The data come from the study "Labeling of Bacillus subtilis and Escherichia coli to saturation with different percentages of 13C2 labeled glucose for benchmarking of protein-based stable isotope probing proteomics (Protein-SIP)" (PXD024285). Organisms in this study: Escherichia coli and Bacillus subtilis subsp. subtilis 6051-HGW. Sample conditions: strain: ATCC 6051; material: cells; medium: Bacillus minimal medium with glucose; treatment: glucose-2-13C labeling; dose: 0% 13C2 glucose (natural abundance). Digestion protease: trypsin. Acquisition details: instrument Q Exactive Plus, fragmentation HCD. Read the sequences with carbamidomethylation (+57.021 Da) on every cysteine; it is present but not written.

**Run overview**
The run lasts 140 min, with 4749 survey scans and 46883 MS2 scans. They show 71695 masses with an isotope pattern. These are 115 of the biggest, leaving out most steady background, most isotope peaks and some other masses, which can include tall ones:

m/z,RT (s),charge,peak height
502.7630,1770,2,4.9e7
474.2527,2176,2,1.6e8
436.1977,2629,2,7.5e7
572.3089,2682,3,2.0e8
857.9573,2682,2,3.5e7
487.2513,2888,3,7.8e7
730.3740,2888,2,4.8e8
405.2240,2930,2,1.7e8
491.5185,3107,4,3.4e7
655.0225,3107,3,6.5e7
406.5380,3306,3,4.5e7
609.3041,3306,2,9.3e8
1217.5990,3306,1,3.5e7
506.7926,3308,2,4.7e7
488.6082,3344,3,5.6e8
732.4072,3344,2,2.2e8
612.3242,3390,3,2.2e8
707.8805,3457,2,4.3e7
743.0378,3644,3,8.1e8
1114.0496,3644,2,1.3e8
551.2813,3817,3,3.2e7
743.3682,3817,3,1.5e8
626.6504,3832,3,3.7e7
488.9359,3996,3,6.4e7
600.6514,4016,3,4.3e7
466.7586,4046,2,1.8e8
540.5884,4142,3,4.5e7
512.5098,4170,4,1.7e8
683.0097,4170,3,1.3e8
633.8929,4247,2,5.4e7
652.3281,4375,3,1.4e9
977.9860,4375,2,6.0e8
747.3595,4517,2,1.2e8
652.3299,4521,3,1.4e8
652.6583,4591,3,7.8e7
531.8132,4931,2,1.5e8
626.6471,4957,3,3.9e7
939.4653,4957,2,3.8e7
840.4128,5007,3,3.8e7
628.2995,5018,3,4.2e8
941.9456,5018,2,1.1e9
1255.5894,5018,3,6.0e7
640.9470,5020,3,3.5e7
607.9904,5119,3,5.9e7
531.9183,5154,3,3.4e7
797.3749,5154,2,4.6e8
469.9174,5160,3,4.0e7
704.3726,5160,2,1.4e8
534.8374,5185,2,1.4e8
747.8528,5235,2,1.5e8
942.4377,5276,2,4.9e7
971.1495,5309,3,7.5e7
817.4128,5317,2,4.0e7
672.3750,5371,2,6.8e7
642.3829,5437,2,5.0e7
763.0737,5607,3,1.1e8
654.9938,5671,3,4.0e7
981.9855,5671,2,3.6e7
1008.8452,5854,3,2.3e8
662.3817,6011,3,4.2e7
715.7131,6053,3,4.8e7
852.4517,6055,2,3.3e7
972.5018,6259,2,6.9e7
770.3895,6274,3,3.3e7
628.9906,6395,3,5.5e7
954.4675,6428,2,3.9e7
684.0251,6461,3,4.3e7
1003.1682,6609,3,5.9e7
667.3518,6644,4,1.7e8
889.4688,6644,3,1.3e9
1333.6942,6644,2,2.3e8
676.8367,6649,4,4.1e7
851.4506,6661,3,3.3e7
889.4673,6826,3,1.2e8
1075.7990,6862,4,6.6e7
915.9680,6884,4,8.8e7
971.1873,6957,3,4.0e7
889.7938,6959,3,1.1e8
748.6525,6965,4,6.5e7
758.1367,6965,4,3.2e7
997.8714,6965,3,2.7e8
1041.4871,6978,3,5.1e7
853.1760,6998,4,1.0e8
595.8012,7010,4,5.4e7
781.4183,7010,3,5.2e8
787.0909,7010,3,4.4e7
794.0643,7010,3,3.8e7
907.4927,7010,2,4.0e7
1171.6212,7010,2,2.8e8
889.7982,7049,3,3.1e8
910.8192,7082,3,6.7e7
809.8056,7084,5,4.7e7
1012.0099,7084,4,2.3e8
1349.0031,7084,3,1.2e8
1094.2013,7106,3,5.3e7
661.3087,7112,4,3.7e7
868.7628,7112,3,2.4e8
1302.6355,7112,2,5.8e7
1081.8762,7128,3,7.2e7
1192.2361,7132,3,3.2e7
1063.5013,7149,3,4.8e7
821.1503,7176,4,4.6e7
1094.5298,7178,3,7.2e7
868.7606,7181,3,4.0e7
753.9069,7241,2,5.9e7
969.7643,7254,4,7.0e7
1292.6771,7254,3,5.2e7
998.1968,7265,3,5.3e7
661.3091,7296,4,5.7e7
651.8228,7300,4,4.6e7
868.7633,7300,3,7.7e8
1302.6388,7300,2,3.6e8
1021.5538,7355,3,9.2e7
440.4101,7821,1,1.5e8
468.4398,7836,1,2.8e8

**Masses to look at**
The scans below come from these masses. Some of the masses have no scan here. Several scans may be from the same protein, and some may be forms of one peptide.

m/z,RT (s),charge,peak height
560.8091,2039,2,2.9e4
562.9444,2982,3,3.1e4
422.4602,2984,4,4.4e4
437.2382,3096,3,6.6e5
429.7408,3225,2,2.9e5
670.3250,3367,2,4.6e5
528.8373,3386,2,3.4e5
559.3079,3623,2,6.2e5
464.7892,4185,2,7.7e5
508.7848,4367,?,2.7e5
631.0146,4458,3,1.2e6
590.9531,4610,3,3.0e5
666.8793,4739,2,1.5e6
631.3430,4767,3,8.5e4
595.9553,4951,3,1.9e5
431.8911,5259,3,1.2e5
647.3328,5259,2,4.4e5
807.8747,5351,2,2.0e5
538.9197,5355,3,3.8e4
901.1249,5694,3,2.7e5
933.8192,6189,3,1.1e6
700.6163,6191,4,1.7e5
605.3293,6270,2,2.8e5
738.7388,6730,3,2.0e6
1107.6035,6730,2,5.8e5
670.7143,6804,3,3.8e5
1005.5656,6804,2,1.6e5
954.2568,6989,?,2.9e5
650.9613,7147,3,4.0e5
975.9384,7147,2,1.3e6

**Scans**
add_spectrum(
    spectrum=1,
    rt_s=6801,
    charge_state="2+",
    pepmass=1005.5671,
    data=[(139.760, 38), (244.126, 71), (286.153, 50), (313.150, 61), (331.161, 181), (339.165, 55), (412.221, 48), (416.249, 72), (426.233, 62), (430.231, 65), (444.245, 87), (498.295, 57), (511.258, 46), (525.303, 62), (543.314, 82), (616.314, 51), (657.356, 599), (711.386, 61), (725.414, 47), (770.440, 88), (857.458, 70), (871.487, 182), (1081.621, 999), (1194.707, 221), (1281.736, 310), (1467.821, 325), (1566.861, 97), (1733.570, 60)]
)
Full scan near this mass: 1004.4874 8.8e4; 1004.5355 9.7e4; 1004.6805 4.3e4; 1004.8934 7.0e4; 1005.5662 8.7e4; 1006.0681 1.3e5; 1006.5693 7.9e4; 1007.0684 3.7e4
Fragment matches: 657.356 [y6+]; 770.440 [y7+ +L]; 871.487 [y8+ +T]; 1081.621 [y10+ +PI]; 1194.707 [y11+ +L]; 1281.736 [y12+ +S]; 1467.821 [y13+ +W]; 444.245 [b5+]; 543.314 [b6+ +V]; 725.414 [y13-H2O++]; 426.233 [b5-H2O+]; 525.303 [b6-H2O+]; 711.386 [b7-H2O+]; 416.249 [a5+]; 244.126 [int(SGV)]; 286.153 [int(VW)]; 331.161 [int(SSGV)]
Top candidate: LSSGVVWSLPITLPVDAQK (0.90)

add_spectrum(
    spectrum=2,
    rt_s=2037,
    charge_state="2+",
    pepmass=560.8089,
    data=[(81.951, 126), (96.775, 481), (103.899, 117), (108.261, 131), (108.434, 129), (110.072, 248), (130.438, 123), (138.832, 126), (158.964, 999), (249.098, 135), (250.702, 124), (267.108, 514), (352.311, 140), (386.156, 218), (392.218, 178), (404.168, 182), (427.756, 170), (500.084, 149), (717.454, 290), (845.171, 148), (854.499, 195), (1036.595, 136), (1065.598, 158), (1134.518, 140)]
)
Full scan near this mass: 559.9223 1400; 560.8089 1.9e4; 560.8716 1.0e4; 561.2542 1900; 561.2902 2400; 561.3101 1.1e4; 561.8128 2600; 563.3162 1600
Fragment matches: 392.218 [y4+]; 717.454 [y7+ +VIL]; 854.499 [y8+ +H]; 427.756 [y8++]; 267.108 [b2+ +EH]; 404.168 [b3+ +H]; 249.098 [b2-H2O+]; 386.156 [b3-H2O+]; 110.072 [H immonium]
Top candidate: EHHVILSGTK (0.90)

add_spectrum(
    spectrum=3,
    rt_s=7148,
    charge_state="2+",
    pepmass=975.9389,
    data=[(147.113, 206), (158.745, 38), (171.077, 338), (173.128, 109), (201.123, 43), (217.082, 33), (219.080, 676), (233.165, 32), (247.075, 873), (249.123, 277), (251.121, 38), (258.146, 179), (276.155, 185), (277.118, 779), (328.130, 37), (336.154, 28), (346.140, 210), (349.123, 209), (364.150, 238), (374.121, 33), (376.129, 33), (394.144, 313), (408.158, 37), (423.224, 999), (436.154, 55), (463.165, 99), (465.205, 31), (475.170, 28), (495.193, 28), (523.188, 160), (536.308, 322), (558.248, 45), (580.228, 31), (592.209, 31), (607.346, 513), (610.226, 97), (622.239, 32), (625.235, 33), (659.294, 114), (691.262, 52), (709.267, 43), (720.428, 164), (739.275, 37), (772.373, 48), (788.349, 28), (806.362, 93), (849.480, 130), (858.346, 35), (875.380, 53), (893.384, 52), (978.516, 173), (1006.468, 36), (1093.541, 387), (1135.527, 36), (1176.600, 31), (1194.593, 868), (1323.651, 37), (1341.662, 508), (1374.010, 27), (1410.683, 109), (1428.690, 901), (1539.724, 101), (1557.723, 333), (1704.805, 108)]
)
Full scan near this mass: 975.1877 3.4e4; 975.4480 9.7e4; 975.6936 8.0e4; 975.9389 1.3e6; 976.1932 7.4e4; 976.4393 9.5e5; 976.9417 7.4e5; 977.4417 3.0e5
Fragment matches: 147.113 [y1+ +K]; 276.155 [y2+ +E]; 423.224 [y3+ +F]; 536.308 [y4+ +I]; 607.346 [y5+ +A]; 720.428 [y6+ +I]; 849.480 [y7+ +E]; 978.516 [y8+ +E]; 1093.541 [y9+ +D]; 1194.593 [y10+ +T]; 1341.662 [y11+ +F]; 1428.690 [y12+ +S]; 1557.723 [y13+ +E]; 1704.805 [y14+ +F]; 247.075 [b2+ +DM]; 394.144 [b3+ +F]; 523.188 [b4+ +E]; 258.146 [y2-H2O+]; 1323.651 [y11-H2O+]; 1410.683 [y12-H2O+]; 1539.724 [y13-H2O+]; 376.129 [b3-H2O+]; 592.209 [b5-H2O+]; 739.275 [b6-H2O+]; 219.080 [a2+]; 495.193 [a4+]; 217.082 [int(ES)]; 249.123 [int(FT)]; 277.118 [int(FE)]; 336.154 [int(SFT)]; 346.140 [int(FES-H2O)]; 364.150 [int(FES)]; 374.121 [int(DEE)]; 408.158 [int(MFE)]; 475.170 [int(TDEE)]
Top candidate: DMFESFTDEEIAIFEK (0.99)

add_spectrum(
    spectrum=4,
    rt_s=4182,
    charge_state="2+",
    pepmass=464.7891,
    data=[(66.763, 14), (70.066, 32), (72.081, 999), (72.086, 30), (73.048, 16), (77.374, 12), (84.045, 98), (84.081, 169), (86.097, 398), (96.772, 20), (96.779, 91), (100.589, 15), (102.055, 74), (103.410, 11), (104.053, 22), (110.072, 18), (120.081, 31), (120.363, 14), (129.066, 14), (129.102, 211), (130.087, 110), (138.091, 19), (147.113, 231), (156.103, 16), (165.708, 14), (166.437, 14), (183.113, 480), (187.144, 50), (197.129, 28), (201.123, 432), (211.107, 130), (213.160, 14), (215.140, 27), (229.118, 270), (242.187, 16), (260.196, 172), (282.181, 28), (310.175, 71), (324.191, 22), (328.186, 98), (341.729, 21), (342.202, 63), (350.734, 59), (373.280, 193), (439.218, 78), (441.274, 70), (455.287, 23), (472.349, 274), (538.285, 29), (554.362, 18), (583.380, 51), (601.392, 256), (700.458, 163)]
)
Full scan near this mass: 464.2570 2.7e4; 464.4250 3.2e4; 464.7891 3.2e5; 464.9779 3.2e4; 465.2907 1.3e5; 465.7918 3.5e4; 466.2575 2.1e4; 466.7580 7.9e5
Fragment matches: 147.113 [y1+ +K]; 260.196 [y2+ +I]; 373.280 [y3+ +L]; 472.349 [y4+ +V]; 601.392 [y5+ +E]; 700.458 [y6+ +V]; 350.734 [y6++]; 229.118 [b2+ +EV]; 328.186 [b3+ +V]; 129.102 [y1-H2O+]; 130.087 [y1-NH3+]; 242.187 [y2-H2O+]; 583.380 [y5-H2O+]; 341.729 [y6-H2O++]; 211.107 [b2-H2O+]; 310.175 [b3-H2O+]; 439.218 [b4-H2O+]; 538.285 [b5-H2O+]; 102.055 [a1+]; 201.123 [a2+]; 213.160 [int(VL)]; 324.191 [int(EVL-H2O)]; 342.202 [int(EVL)]; 441.274 [int(VEVL)]; 455.287 [int(EVLI)]; 72.081 [V immonium]; 84.045 [E-H2O immonium]; 84.081 [K-NH3 immonium]; 86.097 [L/I immonium]
Top candidate: EVVEVLIK (0.99)

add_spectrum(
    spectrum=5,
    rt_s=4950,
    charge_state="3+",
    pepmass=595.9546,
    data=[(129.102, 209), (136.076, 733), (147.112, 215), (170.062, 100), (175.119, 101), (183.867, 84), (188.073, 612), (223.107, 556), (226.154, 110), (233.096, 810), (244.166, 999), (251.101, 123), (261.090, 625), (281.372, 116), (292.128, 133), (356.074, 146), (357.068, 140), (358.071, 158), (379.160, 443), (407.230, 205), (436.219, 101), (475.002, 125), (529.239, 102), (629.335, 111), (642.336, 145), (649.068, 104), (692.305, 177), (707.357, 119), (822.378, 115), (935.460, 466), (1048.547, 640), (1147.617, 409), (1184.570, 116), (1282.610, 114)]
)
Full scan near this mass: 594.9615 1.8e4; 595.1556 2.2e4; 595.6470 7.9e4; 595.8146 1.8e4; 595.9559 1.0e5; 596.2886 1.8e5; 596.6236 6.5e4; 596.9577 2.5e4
Fragment matches: 147.112 [y1+ +K]; 244.166 [y2+ +P]; 407.230 [y3+ +Y]; 707.357 [y5+ +HY]; 822.378 [y6+ +D]; 935.460 [y7+ +L]; 1048.547 [y8+ +L]; 1147.617 [y9+ +V]; 261.090 [b2+ +ME]; 129.102 [y1-H2O+]; 226.154 [y2-H2O+]; 629.335 [y10-H2O++]; 233.096 [a2+]; 223.107 [int(SY-CO)]; 251.101 [int(SY)]; 292.128 [int(YQ)]; 379.160 [int(SYQ)]; 529.239 [int(LDHY)]; 136.076 [Y immonium]
Top candidate: MESYQVLLDHYYPK (0.99)

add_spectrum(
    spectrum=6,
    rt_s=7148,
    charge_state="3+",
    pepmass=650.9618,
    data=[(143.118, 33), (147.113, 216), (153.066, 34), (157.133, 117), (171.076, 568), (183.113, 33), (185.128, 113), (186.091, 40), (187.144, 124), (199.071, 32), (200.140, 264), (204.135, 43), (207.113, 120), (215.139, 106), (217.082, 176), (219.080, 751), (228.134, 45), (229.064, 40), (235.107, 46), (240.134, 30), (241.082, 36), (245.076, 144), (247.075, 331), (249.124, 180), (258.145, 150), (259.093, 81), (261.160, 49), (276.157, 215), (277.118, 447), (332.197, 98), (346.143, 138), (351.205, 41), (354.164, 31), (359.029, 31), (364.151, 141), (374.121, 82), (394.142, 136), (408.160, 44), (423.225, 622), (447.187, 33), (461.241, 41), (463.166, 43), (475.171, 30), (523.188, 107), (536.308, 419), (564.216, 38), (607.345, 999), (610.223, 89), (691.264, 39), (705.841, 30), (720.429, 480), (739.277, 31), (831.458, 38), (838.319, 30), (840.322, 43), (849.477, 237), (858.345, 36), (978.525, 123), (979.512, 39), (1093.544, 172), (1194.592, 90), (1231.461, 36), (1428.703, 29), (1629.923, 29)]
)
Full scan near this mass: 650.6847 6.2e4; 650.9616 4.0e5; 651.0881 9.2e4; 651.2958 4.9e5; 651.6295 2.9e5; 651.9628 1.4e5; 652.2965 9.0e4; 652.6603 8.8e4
Same neutral mass as scan 3, in a different charge state and at about the same time. Recurring here: that scan's y4+, y5+, y6+, y7+, y8+, y9+, y10+ and y12+.
Fragment matches: 147.113 [y1+ +K]; 276.157 [y2+ +E]; 423.225 [y3+ +F]; 536.308 [y4+ +I]; 607.345 [y5+ +A]; 720.429 [y6+ +I]; 849.477 [y7+ +E]; 978.525 [y8+ +E]; 1093.544 [y9+ +D]; 1194.592 [y10+ +T]; 1428.703 [y12+ +SF]; 247.075 [b2+ +DM]; 394.142 [b3+ +F]; 523.188 [b4+ +E]; 610.223 [b5+ +S]; 858.345 [b7+ +FT]; 1231.461 [b10+ +DEE]; 258.145 [y2-H2O+]; 831.458 [y7-H2O+]; 705.841 [y12-H2O++]; 229.064 [b2-H2O+]; 739.277 [b6-H2O+]; 840.322 [b7-H2O+]; 219.080 [a2+]; 157.133 [int(IA-CO)]; 185.128 [int(IA)]; 199.071 [int(ES-H2O)]; 207.113 [int(SF-CO)]; 217.082 [int(ES)]; 235.107 [int(SF)]; 241.082 [int(EE-H2O)]; 245.076 [int(DE)]; 249.124 [int(FT)]; 259.093 [int(EE)]; 261.160 [int(IF)]; 277.118 [int(FE)]; 332.197 [int(AIF)]; 346.143 [int(FES-H2O)]; 364.151 [int(FES)]; 374.121 [int(DEE)]; 408.160 [int(MFE)]; 461.241 [int(AIFE)]; 475.171 [int(TDEE)]
Top candidate: DMFESFTDEEIAIFEK (0.99)

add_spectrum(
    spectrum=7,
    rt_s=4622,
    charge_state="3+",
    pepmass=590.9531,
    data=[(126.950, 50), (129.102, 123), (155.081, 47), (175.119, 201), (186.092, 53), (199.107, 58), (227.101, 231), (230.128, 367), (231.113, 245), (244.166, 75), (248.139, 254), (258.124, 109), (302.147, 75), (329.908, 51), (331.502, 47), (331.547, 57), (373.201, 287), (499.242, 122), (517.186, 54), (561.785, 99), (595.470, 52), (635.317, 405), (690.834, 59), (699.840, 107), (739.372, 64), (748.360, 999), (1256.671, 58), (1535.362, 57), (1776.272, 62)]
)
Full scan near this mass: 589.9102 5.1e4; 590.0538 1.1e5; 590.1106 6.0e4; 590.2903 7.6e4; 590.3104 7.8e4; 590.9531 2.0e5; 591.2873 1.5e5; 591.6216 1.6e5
Fragment matches: 175.119 [y1+ +R]; 373.201 [y6++]; 561.785 [y9++ +TFE]; 635.317 [y10++ +F]; 699.840 [y11++ +E]; 748.360 [y12++ +P]; 499.242 [y12+++]; 690.834 [y11-H2O++]; 739.372 [y12-H2O++]; 258.124 [b2-H2O+]; 248.139 [a2+]; 199.107 [int(PE-CO)]; 227.101 [int(PE)]
Top candidate: QFPEFTFEPSETRR (0.90)

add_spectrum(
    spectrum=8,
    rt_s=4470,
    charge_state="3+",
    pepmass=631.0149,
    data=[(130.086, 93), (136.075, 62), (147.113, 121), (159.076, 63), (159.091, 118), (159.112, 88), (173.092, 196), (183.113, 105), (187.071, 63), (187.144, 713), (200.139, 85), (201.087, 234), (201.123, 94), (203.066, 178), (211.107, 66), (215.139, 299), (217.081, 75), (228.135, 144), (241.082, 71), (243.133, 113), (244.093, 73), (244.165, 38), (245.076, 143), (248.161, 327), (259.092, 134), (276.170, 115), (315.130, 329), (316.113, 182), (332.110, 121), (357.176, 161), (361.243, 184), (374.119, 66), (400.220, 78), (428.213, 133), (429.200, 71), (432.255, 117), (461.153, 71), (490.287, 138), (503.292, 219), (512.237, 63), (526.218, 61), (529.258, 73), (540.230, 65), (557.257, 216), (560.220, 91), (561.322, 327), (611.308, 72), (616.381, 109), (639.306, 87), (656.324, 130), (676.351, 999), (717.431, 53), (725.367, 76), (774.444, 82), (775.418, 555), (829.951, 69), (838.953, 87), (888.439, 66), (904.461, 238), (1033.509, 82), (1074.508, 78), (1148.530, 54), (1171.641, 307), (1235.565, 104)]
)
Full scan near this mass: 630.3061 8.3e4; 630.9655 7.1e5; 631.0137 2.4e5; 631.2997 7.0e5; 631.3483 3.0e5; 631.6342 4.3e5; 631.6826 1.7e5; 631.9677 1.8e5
Fragment matches: 432.255 [y4+]; 503.292 [y5+ +A]; 616.381 [y6+ +L]; 717.431 [y7+ +T]; 774.444 [y8+ +G]; 1171.641 [y12+]; 838.953 [y16++]; 215.139 [b2+ +TL]; 829.951 [y16-H2O++]; 400.220 [b7-H2O++]; 187.144 [a2+]
Top candidate: TLETFKPVNSGTLASLGR (0.90)
Another precursor seems to contribute: AENLEVSDEEVDAELTK, 3+, precursor 630.97. Ions: 147.113 [y1+]; 201.087 [b2+]; 248.161 [y2+]; 315.130 [b3+]; 361.243 [y3+]; 428.213 [b4+]; 490.287 [y4+]; 557.257 [b5+]; 561.322 [y5+]; 656.324 [b6+]; 676.351 [y6+]; 775.418 [y7+]; 904.461 [y8+]; 1033.509 [y9+]; 1148.530 [y10+]; 1235.565 [y11+]

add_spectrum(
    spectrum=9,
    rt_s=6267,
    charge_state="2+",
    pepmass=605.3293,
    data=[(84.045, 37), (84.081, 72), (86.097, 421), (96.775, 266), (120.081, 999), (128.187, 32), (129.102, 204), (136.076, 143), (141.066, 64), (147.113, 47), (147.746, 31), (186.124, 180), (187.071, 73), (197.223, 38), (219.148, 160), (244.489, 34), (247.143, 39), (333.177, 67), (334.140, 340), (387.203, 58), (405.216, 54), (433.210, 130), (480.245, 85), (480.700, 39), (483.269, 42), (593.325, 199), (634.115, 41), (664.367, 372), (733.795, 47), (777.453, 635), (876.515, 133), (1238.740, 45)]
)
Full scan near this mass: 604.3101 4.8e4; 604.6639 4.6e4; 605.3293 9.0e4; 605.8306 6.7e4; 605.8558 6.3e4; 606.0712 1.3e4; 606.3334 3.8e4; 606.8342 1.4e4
Fragment matches: 147.113 [y1+ +K]; 333.177 [y3+ +GE]; 480.245 [y4+ +F]; 593.325 [y5+ +L]; 664.367 [y6+ +A]; 777.453 [y7+ +I]; 876.515 [y8+ +V]; 187.071 [b2+ +AD]; 334.140 [b3+ +F]; 433.210 [b4+ +V]; 129.102 [y1-H2O+]; 405.216 [a4+]; 219.148 [int(FV-CO)]; 247.143 [int(FV)]; 84.045 [E-H2O immonium]; 84.081 [K-NH3 immonium]; 86.097 [L/I immonium]; 120.081 [F immonium]
Top candidate: ADFVIALFGEK (0.99)

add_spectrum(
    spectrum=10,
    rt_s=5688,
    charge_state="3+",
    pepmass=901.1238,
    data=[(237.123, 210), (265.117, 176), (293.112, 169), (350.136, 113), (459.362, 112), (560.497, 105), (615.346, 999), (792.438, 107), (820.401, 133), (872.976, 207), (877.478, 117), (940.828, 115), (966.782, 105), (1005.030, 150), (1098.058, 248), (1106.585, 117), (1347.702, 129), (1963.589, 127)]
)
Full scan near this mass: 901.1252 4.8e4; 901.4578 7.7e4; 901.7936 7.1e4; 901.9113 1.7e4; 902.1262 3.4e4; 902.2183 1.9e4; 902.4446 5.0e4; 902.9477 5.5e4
Fragment matches: 615.346 [y5+]; 877.478 [y7+ +YV]; 1347.702 [y11+]; 872.976 [y15++]; 1005.030 [y17++ +TY]; 1098.058 [y19++ +GE]; 237.123 [int(TY-CO)]; 265.117 [int(TY)]; 293.112 [int(YE)]; 350.136 [int(YEG)]
Top candidate: LTYEGETYGVIQIEDLYVPDKQK (0.90)

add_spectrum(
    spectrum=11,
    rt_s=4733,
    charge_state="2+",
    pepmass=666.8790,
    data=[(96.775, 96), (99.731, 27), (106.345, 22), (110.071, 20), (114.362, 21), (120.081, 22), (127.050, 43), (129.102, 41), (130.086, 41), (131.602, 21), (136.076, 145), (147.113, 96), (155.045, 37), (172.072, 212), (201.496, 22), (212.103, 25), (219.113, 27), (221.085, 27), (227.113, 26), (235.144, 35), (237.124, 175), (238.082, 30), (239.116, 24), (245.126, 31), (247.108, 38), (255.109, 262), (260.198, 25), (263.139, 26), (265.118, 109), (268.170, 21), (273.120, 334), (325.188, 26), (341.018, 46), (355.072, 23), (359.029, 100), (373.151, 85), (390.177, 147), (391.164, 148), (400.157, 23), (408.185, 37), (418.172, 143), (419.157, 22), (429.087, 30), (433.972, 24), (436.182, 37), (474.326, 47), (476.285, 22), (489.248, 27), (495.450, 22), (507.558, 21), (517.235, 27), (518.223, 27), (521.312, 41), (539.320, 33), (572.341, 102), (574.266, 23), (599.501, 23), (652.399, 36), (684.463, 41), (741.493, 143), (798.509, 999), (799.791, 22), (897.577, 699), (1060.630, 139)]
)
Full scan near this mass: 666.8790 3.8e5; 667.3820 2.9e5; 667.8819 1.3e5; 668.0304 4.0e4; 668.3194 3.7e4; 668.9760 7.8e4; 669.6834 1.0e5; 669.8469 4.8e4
Fragment matches: 147.113 [y1+ +K]; 260.198 [y2+ +I]; 474.326 [y4+ +TL]; 684.463 [y6+ +PI]; 741.493 [y7+ +G]; 798.509 [y8+ +G]; 897.577 [y9+ +V]; 1060.630 [y10+ +Y]; 172.072 [b2+ +GN]; 273.120 [b3+ +T]; 436.182 [b4+ +Y]; 129.102 [y1-H2O+]; 130.086 [y1-NH3+]; 572.341 [y11-H2O++]; 155.045 [b2-NH3+]; 255.109 [b3-H2O+]; 418.172 [b4-H2O+]; 419.157 [b4-NH3+]; 517.235 [b5-H2O+]; 518.223 [b5-NH3+]; 574.266 [b6-H2O+]; 245.126 [a3+]; 408.185 [a4+]; 212.103 [int(GGP)]; 235.144 [int(YV-CO)]; 237.124 [int(TY-CO)]; 247.108 [int(TY-H2O)]; 263.139 [int(YV)]; 265.118 [int(TY)]; 325.188 [int(GGPI)]; 136.076 [Y immonium]
Top candidate: GNTYVGGPITLIK (0.99)

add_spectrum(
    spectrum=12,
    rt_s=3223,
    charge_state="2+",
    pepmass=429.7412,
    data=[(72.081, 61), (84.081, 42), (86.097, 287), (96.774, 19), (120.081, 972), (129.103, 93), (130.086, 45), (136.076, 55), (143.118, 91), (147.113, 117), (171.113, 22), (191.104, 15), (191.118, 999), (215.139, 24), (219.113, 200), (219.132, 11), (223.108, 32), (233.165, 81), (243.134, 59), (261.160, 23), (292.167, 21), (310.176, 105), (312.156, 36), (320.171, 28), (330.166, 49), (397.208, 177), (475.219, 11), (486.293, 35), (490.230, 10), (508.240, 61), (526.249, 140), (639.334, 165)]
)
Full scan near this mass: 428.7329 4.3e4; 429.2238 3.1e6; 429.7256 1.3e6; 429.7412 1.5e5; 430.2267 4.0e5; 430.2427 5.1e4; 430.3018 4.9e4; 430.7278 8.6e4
Fragment matches: 147.113 [y1+ +K]; 486.293 [y4+ +PLE]; 171.113 [b2+ +AV]; 129.103 [y1-H2O+]; 130.086 [y1-NH3+]; 143.118 [a2+]; 72.081 [V immonium]; 84.081 [K-NH3 immonium]; 86.097 [L/I immonium]
Top candidate: AVAMPLEK (0.90)

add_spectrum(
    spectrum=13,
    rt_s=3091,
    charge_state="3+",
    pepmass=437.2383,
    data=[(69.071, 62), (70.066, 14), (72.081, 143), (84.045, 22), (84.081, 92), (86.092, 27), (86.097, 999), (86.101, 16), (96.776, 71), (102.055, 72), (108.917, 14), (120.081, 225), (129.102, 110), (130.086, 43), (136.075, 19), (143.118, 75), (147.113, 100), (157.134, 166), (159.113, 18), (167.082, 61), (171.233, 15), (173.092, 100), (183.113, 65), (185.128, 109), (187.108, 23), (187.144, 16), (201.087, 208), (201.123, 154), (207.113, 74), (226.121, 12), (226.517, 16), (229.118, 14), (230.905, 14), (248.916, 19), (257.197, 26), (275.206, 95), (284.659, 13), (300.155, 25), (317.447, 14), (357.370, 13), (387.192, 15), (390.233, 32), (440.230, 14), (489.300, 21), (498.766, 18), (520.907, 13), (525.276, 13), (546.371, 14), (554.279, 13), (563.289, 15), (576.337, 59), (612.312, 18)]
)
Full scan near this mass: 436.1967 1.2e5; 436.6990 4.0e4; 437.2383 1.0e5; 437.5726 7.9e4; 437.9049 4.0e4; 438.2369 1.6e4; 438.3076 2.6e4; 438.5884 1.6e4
Fragment matches: 147.113 [y1+ +K]; 275.206 [y2+ +K]; 390.233 [y3+ +D]; 489.300 [y4+ +V]; 576.337 [y5+ +S]; 498.766 [y9++]; 563.289 [y10++ +E]; 185.128 [b2+ +IA]; 129.102 [y1-H2O+]; 130.086 [y1-NH3+]; 257.197 [y2-H2O+]; 187.108 [y3-NH3++]; 440.230 [y8-H2O++]; 554.279 [y10-H2O++]; 157.134 [a2+]; 173.092 [int(AE-CO)]; 201.087 [int(AE)]; 201.123 [int(EV-CO)]; 229.118 [int(EV)]; 300.155 [int(AEV)]; 72.081 [V immonium]; 84.045 [E-H2O immonium]; 84.081 [K-NH3 immonium]; 86.097 [L/I immonium]; 102.055 [E immonium]; 120.081 [F immonium]
Top candidate: IAEVSSFSVDKK (0.99)

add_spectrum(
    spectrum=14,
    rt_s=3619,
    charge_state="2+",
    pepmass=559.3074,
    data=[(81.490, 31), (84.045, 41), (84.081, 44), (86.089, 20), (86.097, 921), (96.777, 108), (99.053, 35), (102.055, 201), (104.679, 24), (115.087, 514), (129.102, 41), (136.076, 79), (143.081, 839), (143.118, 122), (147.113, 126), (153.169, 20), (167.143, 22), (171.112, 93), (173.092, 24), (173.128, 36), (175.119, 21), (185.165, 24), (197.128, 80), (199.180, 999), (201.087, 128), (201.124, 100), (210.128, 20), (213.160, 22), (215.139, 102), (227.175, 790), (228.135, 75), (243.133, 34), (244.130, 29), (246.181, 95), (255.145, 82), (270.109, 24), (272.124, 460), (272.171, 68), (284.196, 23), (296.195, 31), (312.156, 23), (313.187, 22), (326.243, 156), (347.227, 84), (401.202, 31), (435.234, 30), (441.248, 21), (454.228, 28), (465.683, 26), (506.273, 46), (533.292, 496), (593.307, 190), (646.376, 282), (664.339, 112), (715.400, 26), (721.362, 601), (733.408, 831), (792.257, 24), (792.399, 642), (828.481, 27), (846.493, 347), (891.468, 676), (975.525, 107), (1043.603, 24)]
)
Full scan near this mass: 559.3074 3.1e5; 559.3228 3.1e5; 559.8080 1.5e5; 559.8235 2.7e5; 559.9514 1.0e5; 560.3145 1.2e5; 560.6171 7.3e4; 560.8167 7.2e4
Fragment matches: 147.113 [y1+ +K]; 246.181 [y2+ +V]; 347.227 [y3+ +T]; 533.292 [y5+ +GE]; 646.376 [y6+ +L]; 733.408 [y7+ +S]; 846.493 [y8+ +L]; 975.525 [y9+ +E]; 143.081 [b2+ +AA]; 272.124 [b3+ +E]; 129.102 [y1-H2O+]; 715.400 [y7-H2O+]; 828.481 [y8-H2O+]; 454.228 [b5-H2O+]; 115.087 [a2+]; 244.130 [a3+]; 143.118 [int(LG-CO)]; 171.112 [int(LG)]; 173.092 [int(AE-CO)]; 173.128 [int(LS-CO)]; 201.087 [int(AE)]; 201.124 [int(LS)]; 215.139 [int(EL-CO)]; 243.133 [int(EL)]; 401.202 [int(AELS)]; 84.045 [E-H2O immonium]; 84.081 [K-NH3 immonium]; 86.097 [L/I immonium]; 102.055 [E immonium]
Top candidate: AAELSLGETVK (0.99)
Another precursor seems to contribute: LIVAGASAYPR, 2+, precursor 559.32. Ions: 175.119 [y1+]; 227.175 [b2+]; 272.171 [y2+]; 326.243 [b3+]; 435.234 [y3+]; 506.273 [y4+]; 593.307 [y5+]; 664.339 [y6+]; 721.362 [y7+]; 792.399 [y8+]; 891.468 [y9+]

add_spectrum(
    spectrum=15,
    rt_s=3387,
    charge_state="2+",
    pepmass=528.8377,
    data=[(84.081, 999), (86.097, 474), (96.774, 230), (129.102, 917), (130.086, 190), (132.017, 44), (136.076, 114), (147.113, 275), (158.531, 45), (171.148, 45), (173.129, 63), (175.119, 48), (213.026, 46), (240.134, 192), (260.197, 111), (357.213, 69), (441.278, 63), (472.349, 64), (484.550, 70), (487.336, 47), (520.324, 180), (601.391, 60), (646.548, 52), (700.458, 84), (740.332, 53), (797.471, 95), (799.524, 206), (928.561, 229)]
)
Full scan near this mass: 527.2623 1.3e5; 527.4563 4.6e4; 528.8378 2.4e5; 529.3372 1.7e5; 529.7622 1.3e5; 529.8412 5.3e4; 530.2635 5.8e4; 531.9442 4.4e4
Against scan 4, this peptide measures about 128.10 Da heavier. Shared peaks include that scan's y1+, y2+, y4+, y5+ and y6+. Moved by the same mass: scan 4's b2+ to 357.213 (b3+ here).
Fragment matches: 147.113 [y1+ +K]; 260.197 [y2+ +I]; 472.349 [y4+ +VL]; 601.391 [y5+ +E]; 700.458 [y6+ +V]; 799.524 [y7+ +V]; 928.561 [y8+ +E]; 357.213 [b3+ +KEV]; 797.471 [b7+]; 129.102 [y1-H2O+]; 130.086 [y1-NH3+]; 240.134 [b2-H2O+]; 520.324 [p-NH3++]; 84.081 [K-NH3 immonium]; 86.097 [L/I immonium]
Top candidate: KEVVEVLIK (0.99)

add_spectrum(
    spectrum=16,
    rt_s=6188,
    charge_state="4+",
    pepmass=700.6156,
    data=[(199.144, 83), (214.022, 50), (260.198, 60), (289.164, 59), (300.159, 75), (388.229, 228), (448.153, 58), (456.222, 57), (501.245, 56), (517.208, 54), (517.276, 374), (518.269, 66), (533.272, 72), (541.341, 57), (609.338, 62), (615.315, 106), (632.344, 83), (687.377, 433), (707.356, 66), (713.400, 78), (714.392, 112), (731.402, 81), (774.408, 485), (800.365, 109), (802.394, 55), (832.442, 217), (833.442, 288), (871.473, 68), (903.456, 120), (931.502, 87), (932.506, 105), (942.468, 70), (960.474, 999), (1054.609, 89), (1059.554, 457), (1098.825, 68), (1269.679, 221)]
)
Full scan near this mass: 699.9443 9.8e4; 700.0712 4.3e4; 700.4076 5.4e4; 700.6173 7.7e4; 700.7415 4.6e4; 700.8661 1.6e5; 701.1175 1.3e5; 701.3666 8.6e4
Fragment matches: 289.164 [y2+ +NR]; 388.229 [y3+ +V]; 517.276 [y4+ +E]; 687.377 [y6+ +GL]; 774.408 [y7+ +S]; 903.456 [y8+ +E]; 960.474 [y9+ +G]; 1059.554 [y10+ +V]; 1269.679 [y12+ +PL]; 199.144 [b2+ +VV]; 632.344 [b6+]; 731.402 [b7+ +V]; 942.468 [y9-H2O+]; 615.315 [b6-NH3+]; 713.400 [b7-H2O+]; 714.392 [b7-NH3+]
Top candidate: VVANTFVWTGGVQGNPLVGESGLEVNR (0.90)

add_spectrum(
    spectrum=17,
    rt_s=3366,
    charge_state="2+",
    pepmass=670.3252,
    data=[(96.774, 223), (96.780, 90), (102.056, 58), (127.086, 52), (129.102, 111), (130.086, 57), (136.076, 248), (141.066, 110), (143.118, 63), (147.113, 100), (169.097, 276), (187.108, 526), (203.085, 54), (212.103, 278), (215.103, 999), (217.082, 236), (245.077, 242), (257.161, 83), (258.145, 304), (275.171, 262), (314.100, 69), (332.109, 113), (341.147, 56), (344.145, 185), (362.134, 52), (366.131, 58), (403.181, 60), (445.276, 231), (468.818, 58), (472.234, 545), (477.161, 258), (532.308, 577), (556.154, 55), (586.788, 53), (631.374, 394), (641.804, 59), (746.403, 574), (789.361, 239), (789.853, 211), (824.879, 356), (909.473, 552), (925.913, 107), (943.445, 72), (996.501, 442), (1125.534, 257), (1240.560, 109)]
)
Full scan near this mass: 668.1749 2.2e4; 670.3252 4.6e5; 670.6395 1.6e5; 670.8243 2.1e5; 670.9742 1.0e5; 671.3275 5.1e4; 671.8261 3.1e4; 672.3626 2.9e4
Fragment matches: 147.113 [y1+ +K]; 275.171 [y2+ +Q]; 445.276 [y4+ +GI]; 532.308 [y5+ +S]; 631.374 [y6+ +V]; 746.403 [y7+ +D]; 909.473 [y8+ +Y]; 996.501 [y9+ +S]; 1125.534 [y10+ +E]; 1240.560 [y11+ +D]; 215.103 [b2+ +VD]; 344.145 [b3+ +E]; 129.102 [y1-H2O+]; 130.086 [y1-NH3+]; 257.161 [y2-H2O+]; 258.145 [y2-NH3+]; 187.108 [a2+]; 217.082 [int(ES)]; 245.077 [int(DE)]; 314.100 [int(DES-H2O)]; 332.109 [int(DES)]; 366.131 [int(SYD)]; 102.056 [E immonium]; 136.076 [Y immonium]
Top candidate: VDESYDVSGIQK (0.99)

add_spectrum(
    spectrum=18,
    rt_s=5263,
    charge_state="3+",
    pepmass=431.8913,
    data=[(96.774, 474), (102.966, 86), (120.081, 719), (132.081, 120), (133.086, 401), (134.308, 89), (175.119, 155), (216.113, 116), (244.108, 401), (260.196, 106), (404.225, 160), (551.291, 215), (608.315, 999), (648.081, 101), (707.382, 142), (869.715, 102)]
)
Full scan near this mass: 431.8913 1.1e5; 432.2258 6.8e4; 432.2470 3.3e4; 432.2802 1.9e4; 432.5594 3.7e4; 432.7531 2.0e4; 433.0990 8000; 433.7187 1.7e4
Fragment matches: 175.119 [y1+ +R]; 404.225 [y3+ +QT]; 551.291 [y4+ +F]; 608.315 [y5+ +G]; 707.382 [y6+ +V]; 244.108 [b2+ +GW]; 216.113 [a2+]; 120.081 [F immonium]
Top candidate: GWETIVGFQTR (0.99)

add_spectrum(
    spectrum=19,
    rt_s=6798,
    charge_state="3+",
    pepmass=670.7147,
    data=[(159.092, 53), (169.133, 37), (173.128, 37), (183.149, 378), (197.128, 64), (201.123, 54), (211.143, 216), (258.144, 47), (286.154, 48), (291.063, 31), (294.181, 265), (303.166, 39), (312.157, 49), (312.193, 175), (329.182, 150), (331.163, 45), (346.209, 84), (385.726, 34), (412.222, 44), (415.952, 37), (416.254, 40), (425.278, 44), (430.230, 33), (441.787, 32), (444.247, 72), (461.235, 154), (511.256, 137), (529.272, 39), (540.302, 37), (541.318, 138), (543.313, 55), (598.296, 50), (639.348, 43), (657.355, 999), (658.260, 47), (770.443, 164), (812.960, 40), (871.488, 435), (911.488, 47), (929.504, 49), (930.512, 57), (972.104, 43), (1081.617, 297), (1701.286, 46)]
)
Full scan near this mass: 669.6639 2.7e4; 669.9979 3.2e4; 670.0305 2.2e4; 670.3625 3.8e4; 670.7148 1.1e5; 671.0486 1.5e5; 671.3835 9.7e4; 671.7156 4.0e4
Same neutral mass as scan 1, in a different charge state and at about the same time. Shared peaks include scan 1's b5+, b6+, y6+, y7+, y8+ and y10+.
Fragment matches: 346.209 [y3+ +AQK]; 461.235 [y4+ +D]; 657.355 [y6+ +PV]; 329.182 [y6++]; 770.443 [y7+ +L]; 385.726 [y7++]; 871.488 [y8+ +T]; 1081.617 [y10+ +PI]; 541.318 [y10++]; 201.123 [b2+ +LS]; 444.247 [b5+ +SGV]; 543.313 [b6+ +V]; 929.504 [b9+ +WSL]; 258.144 [y2-NH3+]; 639.348 [y6-H2O+]; 911.488 [b9-H2O+]; 173.128 [a2+]; 169.133 [int(PV-CO)]; 183.149 [int(LP-CO)]; 197.128 [int(PV)]; 211.143 [int(LP)]; 286.154 [int(VW)]; 294.181 [int(PIT-H2O)]; 312.157 [int(PVD)]; 312.193 [int(PIT)]; 331.163 [int(SSGV)]; 425.278 [int(LPIT)]; 159.092 [W immonium]; 930.512 [b9+ M+1]
Top candidate: LSSGVVWSLPITLPVDAQK (0.99)

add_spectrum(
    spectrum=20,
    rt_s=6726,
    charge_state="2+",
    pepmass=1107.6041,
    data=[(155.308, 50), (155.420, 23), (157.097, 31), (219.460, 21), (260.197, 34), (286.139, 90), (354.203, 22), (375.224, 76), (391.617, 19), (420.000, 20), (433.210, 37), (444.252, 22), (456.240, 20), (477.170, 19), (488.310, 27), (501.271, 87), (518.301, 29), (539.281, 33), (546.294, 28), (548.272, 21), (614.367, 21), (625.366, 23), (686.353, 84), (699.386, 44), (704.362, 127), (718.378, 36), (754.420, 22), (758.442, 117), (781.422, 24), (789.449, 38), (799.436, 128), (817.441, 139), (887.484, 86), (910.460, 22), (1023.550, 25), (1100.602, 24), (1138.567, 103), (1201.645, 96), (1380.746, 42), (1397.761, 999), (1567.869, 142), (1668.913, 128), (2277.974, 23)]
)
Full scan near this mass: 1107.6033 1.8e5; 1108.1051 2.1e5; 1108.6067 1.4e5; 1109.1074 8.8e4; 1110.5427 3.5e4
Fragment matches: 260.197 [y2+ +LK]; 375.224 [y3+ +D]; 488.310 [y4+ +I]; 758.442 [y7+ +GNV]; 887.484 [y8+ +E]; 1100.602 [y10+ +NV]; 1201.645 [y11+ +T]; 1397.761 [y13+ +PV]; 699.386 [y13++]; 1567.869 [y15+ +GL]; 1668.913 [y16+ +T]; 157.097 [b2+ +GV]; 286.139 [b3+ +E]; 433.210 [b4+ +F]; 546.294 [b5+ +L]; 704.362 [b7+ +TG]; 817.441 [b8+ +L]; 1380.746 [y13-NH3+]; 686.353 [b7-H2O+]; 799.436 [b8-H2O+]; 518.301 [a5+]; 789.449 [a8+]
Top candidate: GVEFLTGLPVTNVEGNVIDLK (0.99)

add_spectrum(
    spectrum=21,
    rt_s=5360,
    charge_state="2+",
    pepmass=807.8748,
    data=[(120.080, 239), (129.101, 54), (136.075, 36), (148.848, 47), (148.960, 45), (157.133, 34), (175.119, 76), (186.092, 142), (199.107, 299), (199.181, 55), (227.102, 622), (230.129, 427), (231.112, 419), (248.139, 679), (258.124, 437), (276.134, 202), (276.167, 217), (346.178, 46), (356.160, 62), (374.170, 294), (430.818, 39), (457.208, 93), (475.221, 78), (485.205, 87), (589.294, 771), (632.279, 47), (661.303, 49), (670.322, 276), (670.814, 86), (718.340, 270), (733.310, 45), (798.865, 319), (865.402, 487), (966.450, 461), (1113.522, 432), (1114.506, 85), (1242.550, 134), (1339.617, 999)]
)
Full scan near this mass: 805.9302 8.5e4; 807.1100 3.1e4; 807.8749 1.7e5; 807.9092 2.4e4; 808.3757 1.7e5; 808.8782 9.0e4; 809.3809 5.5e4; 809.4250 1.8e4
Fragment matches: 175.119 [y1+ +R]; 276.167 [y2+ +T]; 589.294 [y5+ +PSE]; 718.340 [y6+ +E]; 865.402 [y7+ +F]; 966.450 [y8+ +T]; 1113.522 [y9+ +F]; 1339.617 [y11+ +PE]; 276.134 [b2+ +QF]; 661.303 [y11-H2O++]; 258.124 [b2-H2O+]; 356.160 [b3-NH3+]; 485.205 [b4-NH3+]; 248.139 [a2+]; 798.865 [p-H2O++]; 199.107 [int(PE-CO)]; 227.102 [int(PE)]; 374.170 [int(FPE)]; 475.221 [int(PEFT)]; 120.080 [F immonium]
Top candidate: QFPEFTFEPSETR (0.99)

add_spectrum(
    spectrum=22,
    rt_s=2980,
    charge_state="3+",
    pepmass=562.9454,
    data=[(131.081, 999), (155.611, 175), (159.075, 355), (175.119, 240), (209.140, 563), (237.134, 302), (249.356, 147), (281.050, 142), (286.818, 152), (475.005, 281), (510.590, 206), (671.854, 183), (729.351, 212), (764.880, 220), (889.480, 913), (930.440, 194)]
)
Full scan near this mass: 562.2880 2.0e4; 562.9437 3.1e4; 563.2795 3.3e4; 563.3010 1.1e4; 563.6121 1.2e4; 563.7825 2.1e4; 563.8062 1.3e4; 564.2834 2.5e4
Fragment matches: 175.119 [y1+ +R]; 930.440 [y7+]; 671.854 [y11++]; 729.351 [y12++ +D]; 764.880 [y13++ +A]; 159.075 [b2+ +SA]; 131.081 [a2+]; 209.140 [int(HV-CO)]; 237.134 [int(HV)]
Top candidate: SAADANKVFQHVEDR (0.90)

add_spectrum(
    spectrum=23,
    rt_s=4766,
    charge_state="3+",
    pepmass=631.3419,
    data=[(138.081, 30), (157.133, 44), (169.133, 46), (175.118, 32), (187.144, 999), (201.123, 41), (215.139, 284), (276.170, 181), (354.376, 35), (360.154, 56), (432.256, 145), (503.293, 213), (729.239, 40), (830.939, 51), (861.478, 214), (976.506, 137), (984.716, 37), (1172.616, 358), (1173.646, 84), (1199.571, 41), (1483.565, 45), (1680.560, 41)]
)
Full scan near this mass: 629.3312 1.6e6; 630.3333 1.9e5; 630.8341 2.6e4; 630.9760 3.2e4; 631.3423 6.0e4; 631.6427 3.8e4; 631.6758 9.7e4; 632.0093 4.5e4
Compared with scan 8, the neutral mass is about 0.98 Da heavier. Shared peaks include scan 8's b2+, y4+ and y5+. Moved by the same mass: scan 8's y12+ to 1172.616.
Fragment matches: 175.118 [y1+ +R]; 432.256 [y4+ +SLG]; 503.293 [y5+ +A]; 861.478 [y9+]; 976.506 [y10+ +N(deam)]; 1172.616 [y12+ +PV]; 215.139 [b2+ +TL]; 830.939 [b16++]; 187.144 [a2+]; 201.123 [int(SL)]; 276.170 [int(FK)]
Top candidate: TLETFKPVN(deam)SGTLASLGR (0.90)

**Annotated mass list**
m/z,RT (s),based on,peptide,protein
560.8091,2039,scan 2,EHHVILSGTK,sat
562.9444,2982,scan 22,SAADANKVFQHVEDR,yjlD
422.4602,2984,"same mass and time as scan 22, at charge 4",SAADANKVFQHVEDR,yjlD
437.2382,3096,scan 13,IAEVSSFSVDKK,yjlD
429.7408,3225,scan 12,AVAMPLEK,yjlD
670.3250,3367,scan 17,VDESYDVSGIQK,sat
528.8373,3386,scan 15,KEVVEVLIK,sat
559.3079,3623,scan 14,AAELSLGETVK,sat
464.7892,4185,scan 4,EVVEVLIK,sat
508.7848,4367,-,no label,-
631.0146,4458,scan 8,TLETFKPVNSGTLASLGR,yjlD
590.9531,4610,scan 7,QFPEFTFEPSETRR,sat
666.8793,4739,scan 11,GNTYVGGPITLIK,sat
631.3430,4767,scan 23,TLETFKPVN(deam)SGTLASLGR,yjlD
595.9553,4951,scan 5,MESYQVLLDHYYPK,sat
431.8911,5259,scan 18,GWETIVGFQTR,sat
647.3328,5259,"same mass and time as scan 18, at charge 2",GWETIVGFQTR,sat
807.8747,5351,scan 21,QFPEFTFEPSETR,sat
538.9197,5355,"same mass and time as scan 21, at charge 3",QFPEFTFEPSETR,sat
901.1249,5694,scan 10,LTYEGETYGVIQIEDLYVPDKQK,sat
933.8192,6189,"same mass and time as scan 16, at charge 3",VVANTFVWTGGVQGNPLVGESGLEVNR,yjlD
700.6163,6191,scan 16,VVANTFVWTGGVQGNPLVGESGLEVNR,yjlD
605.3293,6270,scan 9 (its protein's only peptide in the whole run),ADFVIALFGEK,ytoQ (rests on one peptide)
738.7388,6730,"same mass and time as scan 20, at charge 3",GVEFLTGLPVTNVEGNVIDLK,yjlD
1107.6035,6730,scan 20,GVEFLTGLPVTNVEGNVIDLK,yjlD
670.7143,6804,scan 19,LSSGVVWSLPITLPVDAQK,sat
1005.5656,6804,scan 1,LSSGVVWSLPITLPVDAQK,sat
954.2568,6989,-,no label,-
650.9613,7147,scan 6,DMFESFTDEEIAIFEK,ysmB
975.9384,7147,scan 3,DMFESFTDEEIAIFEK,ysmB

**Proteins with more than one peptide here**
- Scans 1, 2, 4, 5, 7, 10, 11, 14, 15, 17, 18, 19 and 21: 12 peptides of Sulfate adenylyltransferase (sat, O34764). These scans cover residues 14-25, 66-118, 141-153, 158-171, 177-187, 228-241, 336-345 and 363-371 of its 382 residues.
- Scans 8, 12, 13, 16, 20, 22 and 23: 6 peptides of NADH dehydrogenase-like protein YjlD (yjlD, P80861). These scans cover residues 59-66, 77-88, 128-142, 222-242, 247-273 and 333-350 of its 392 residues.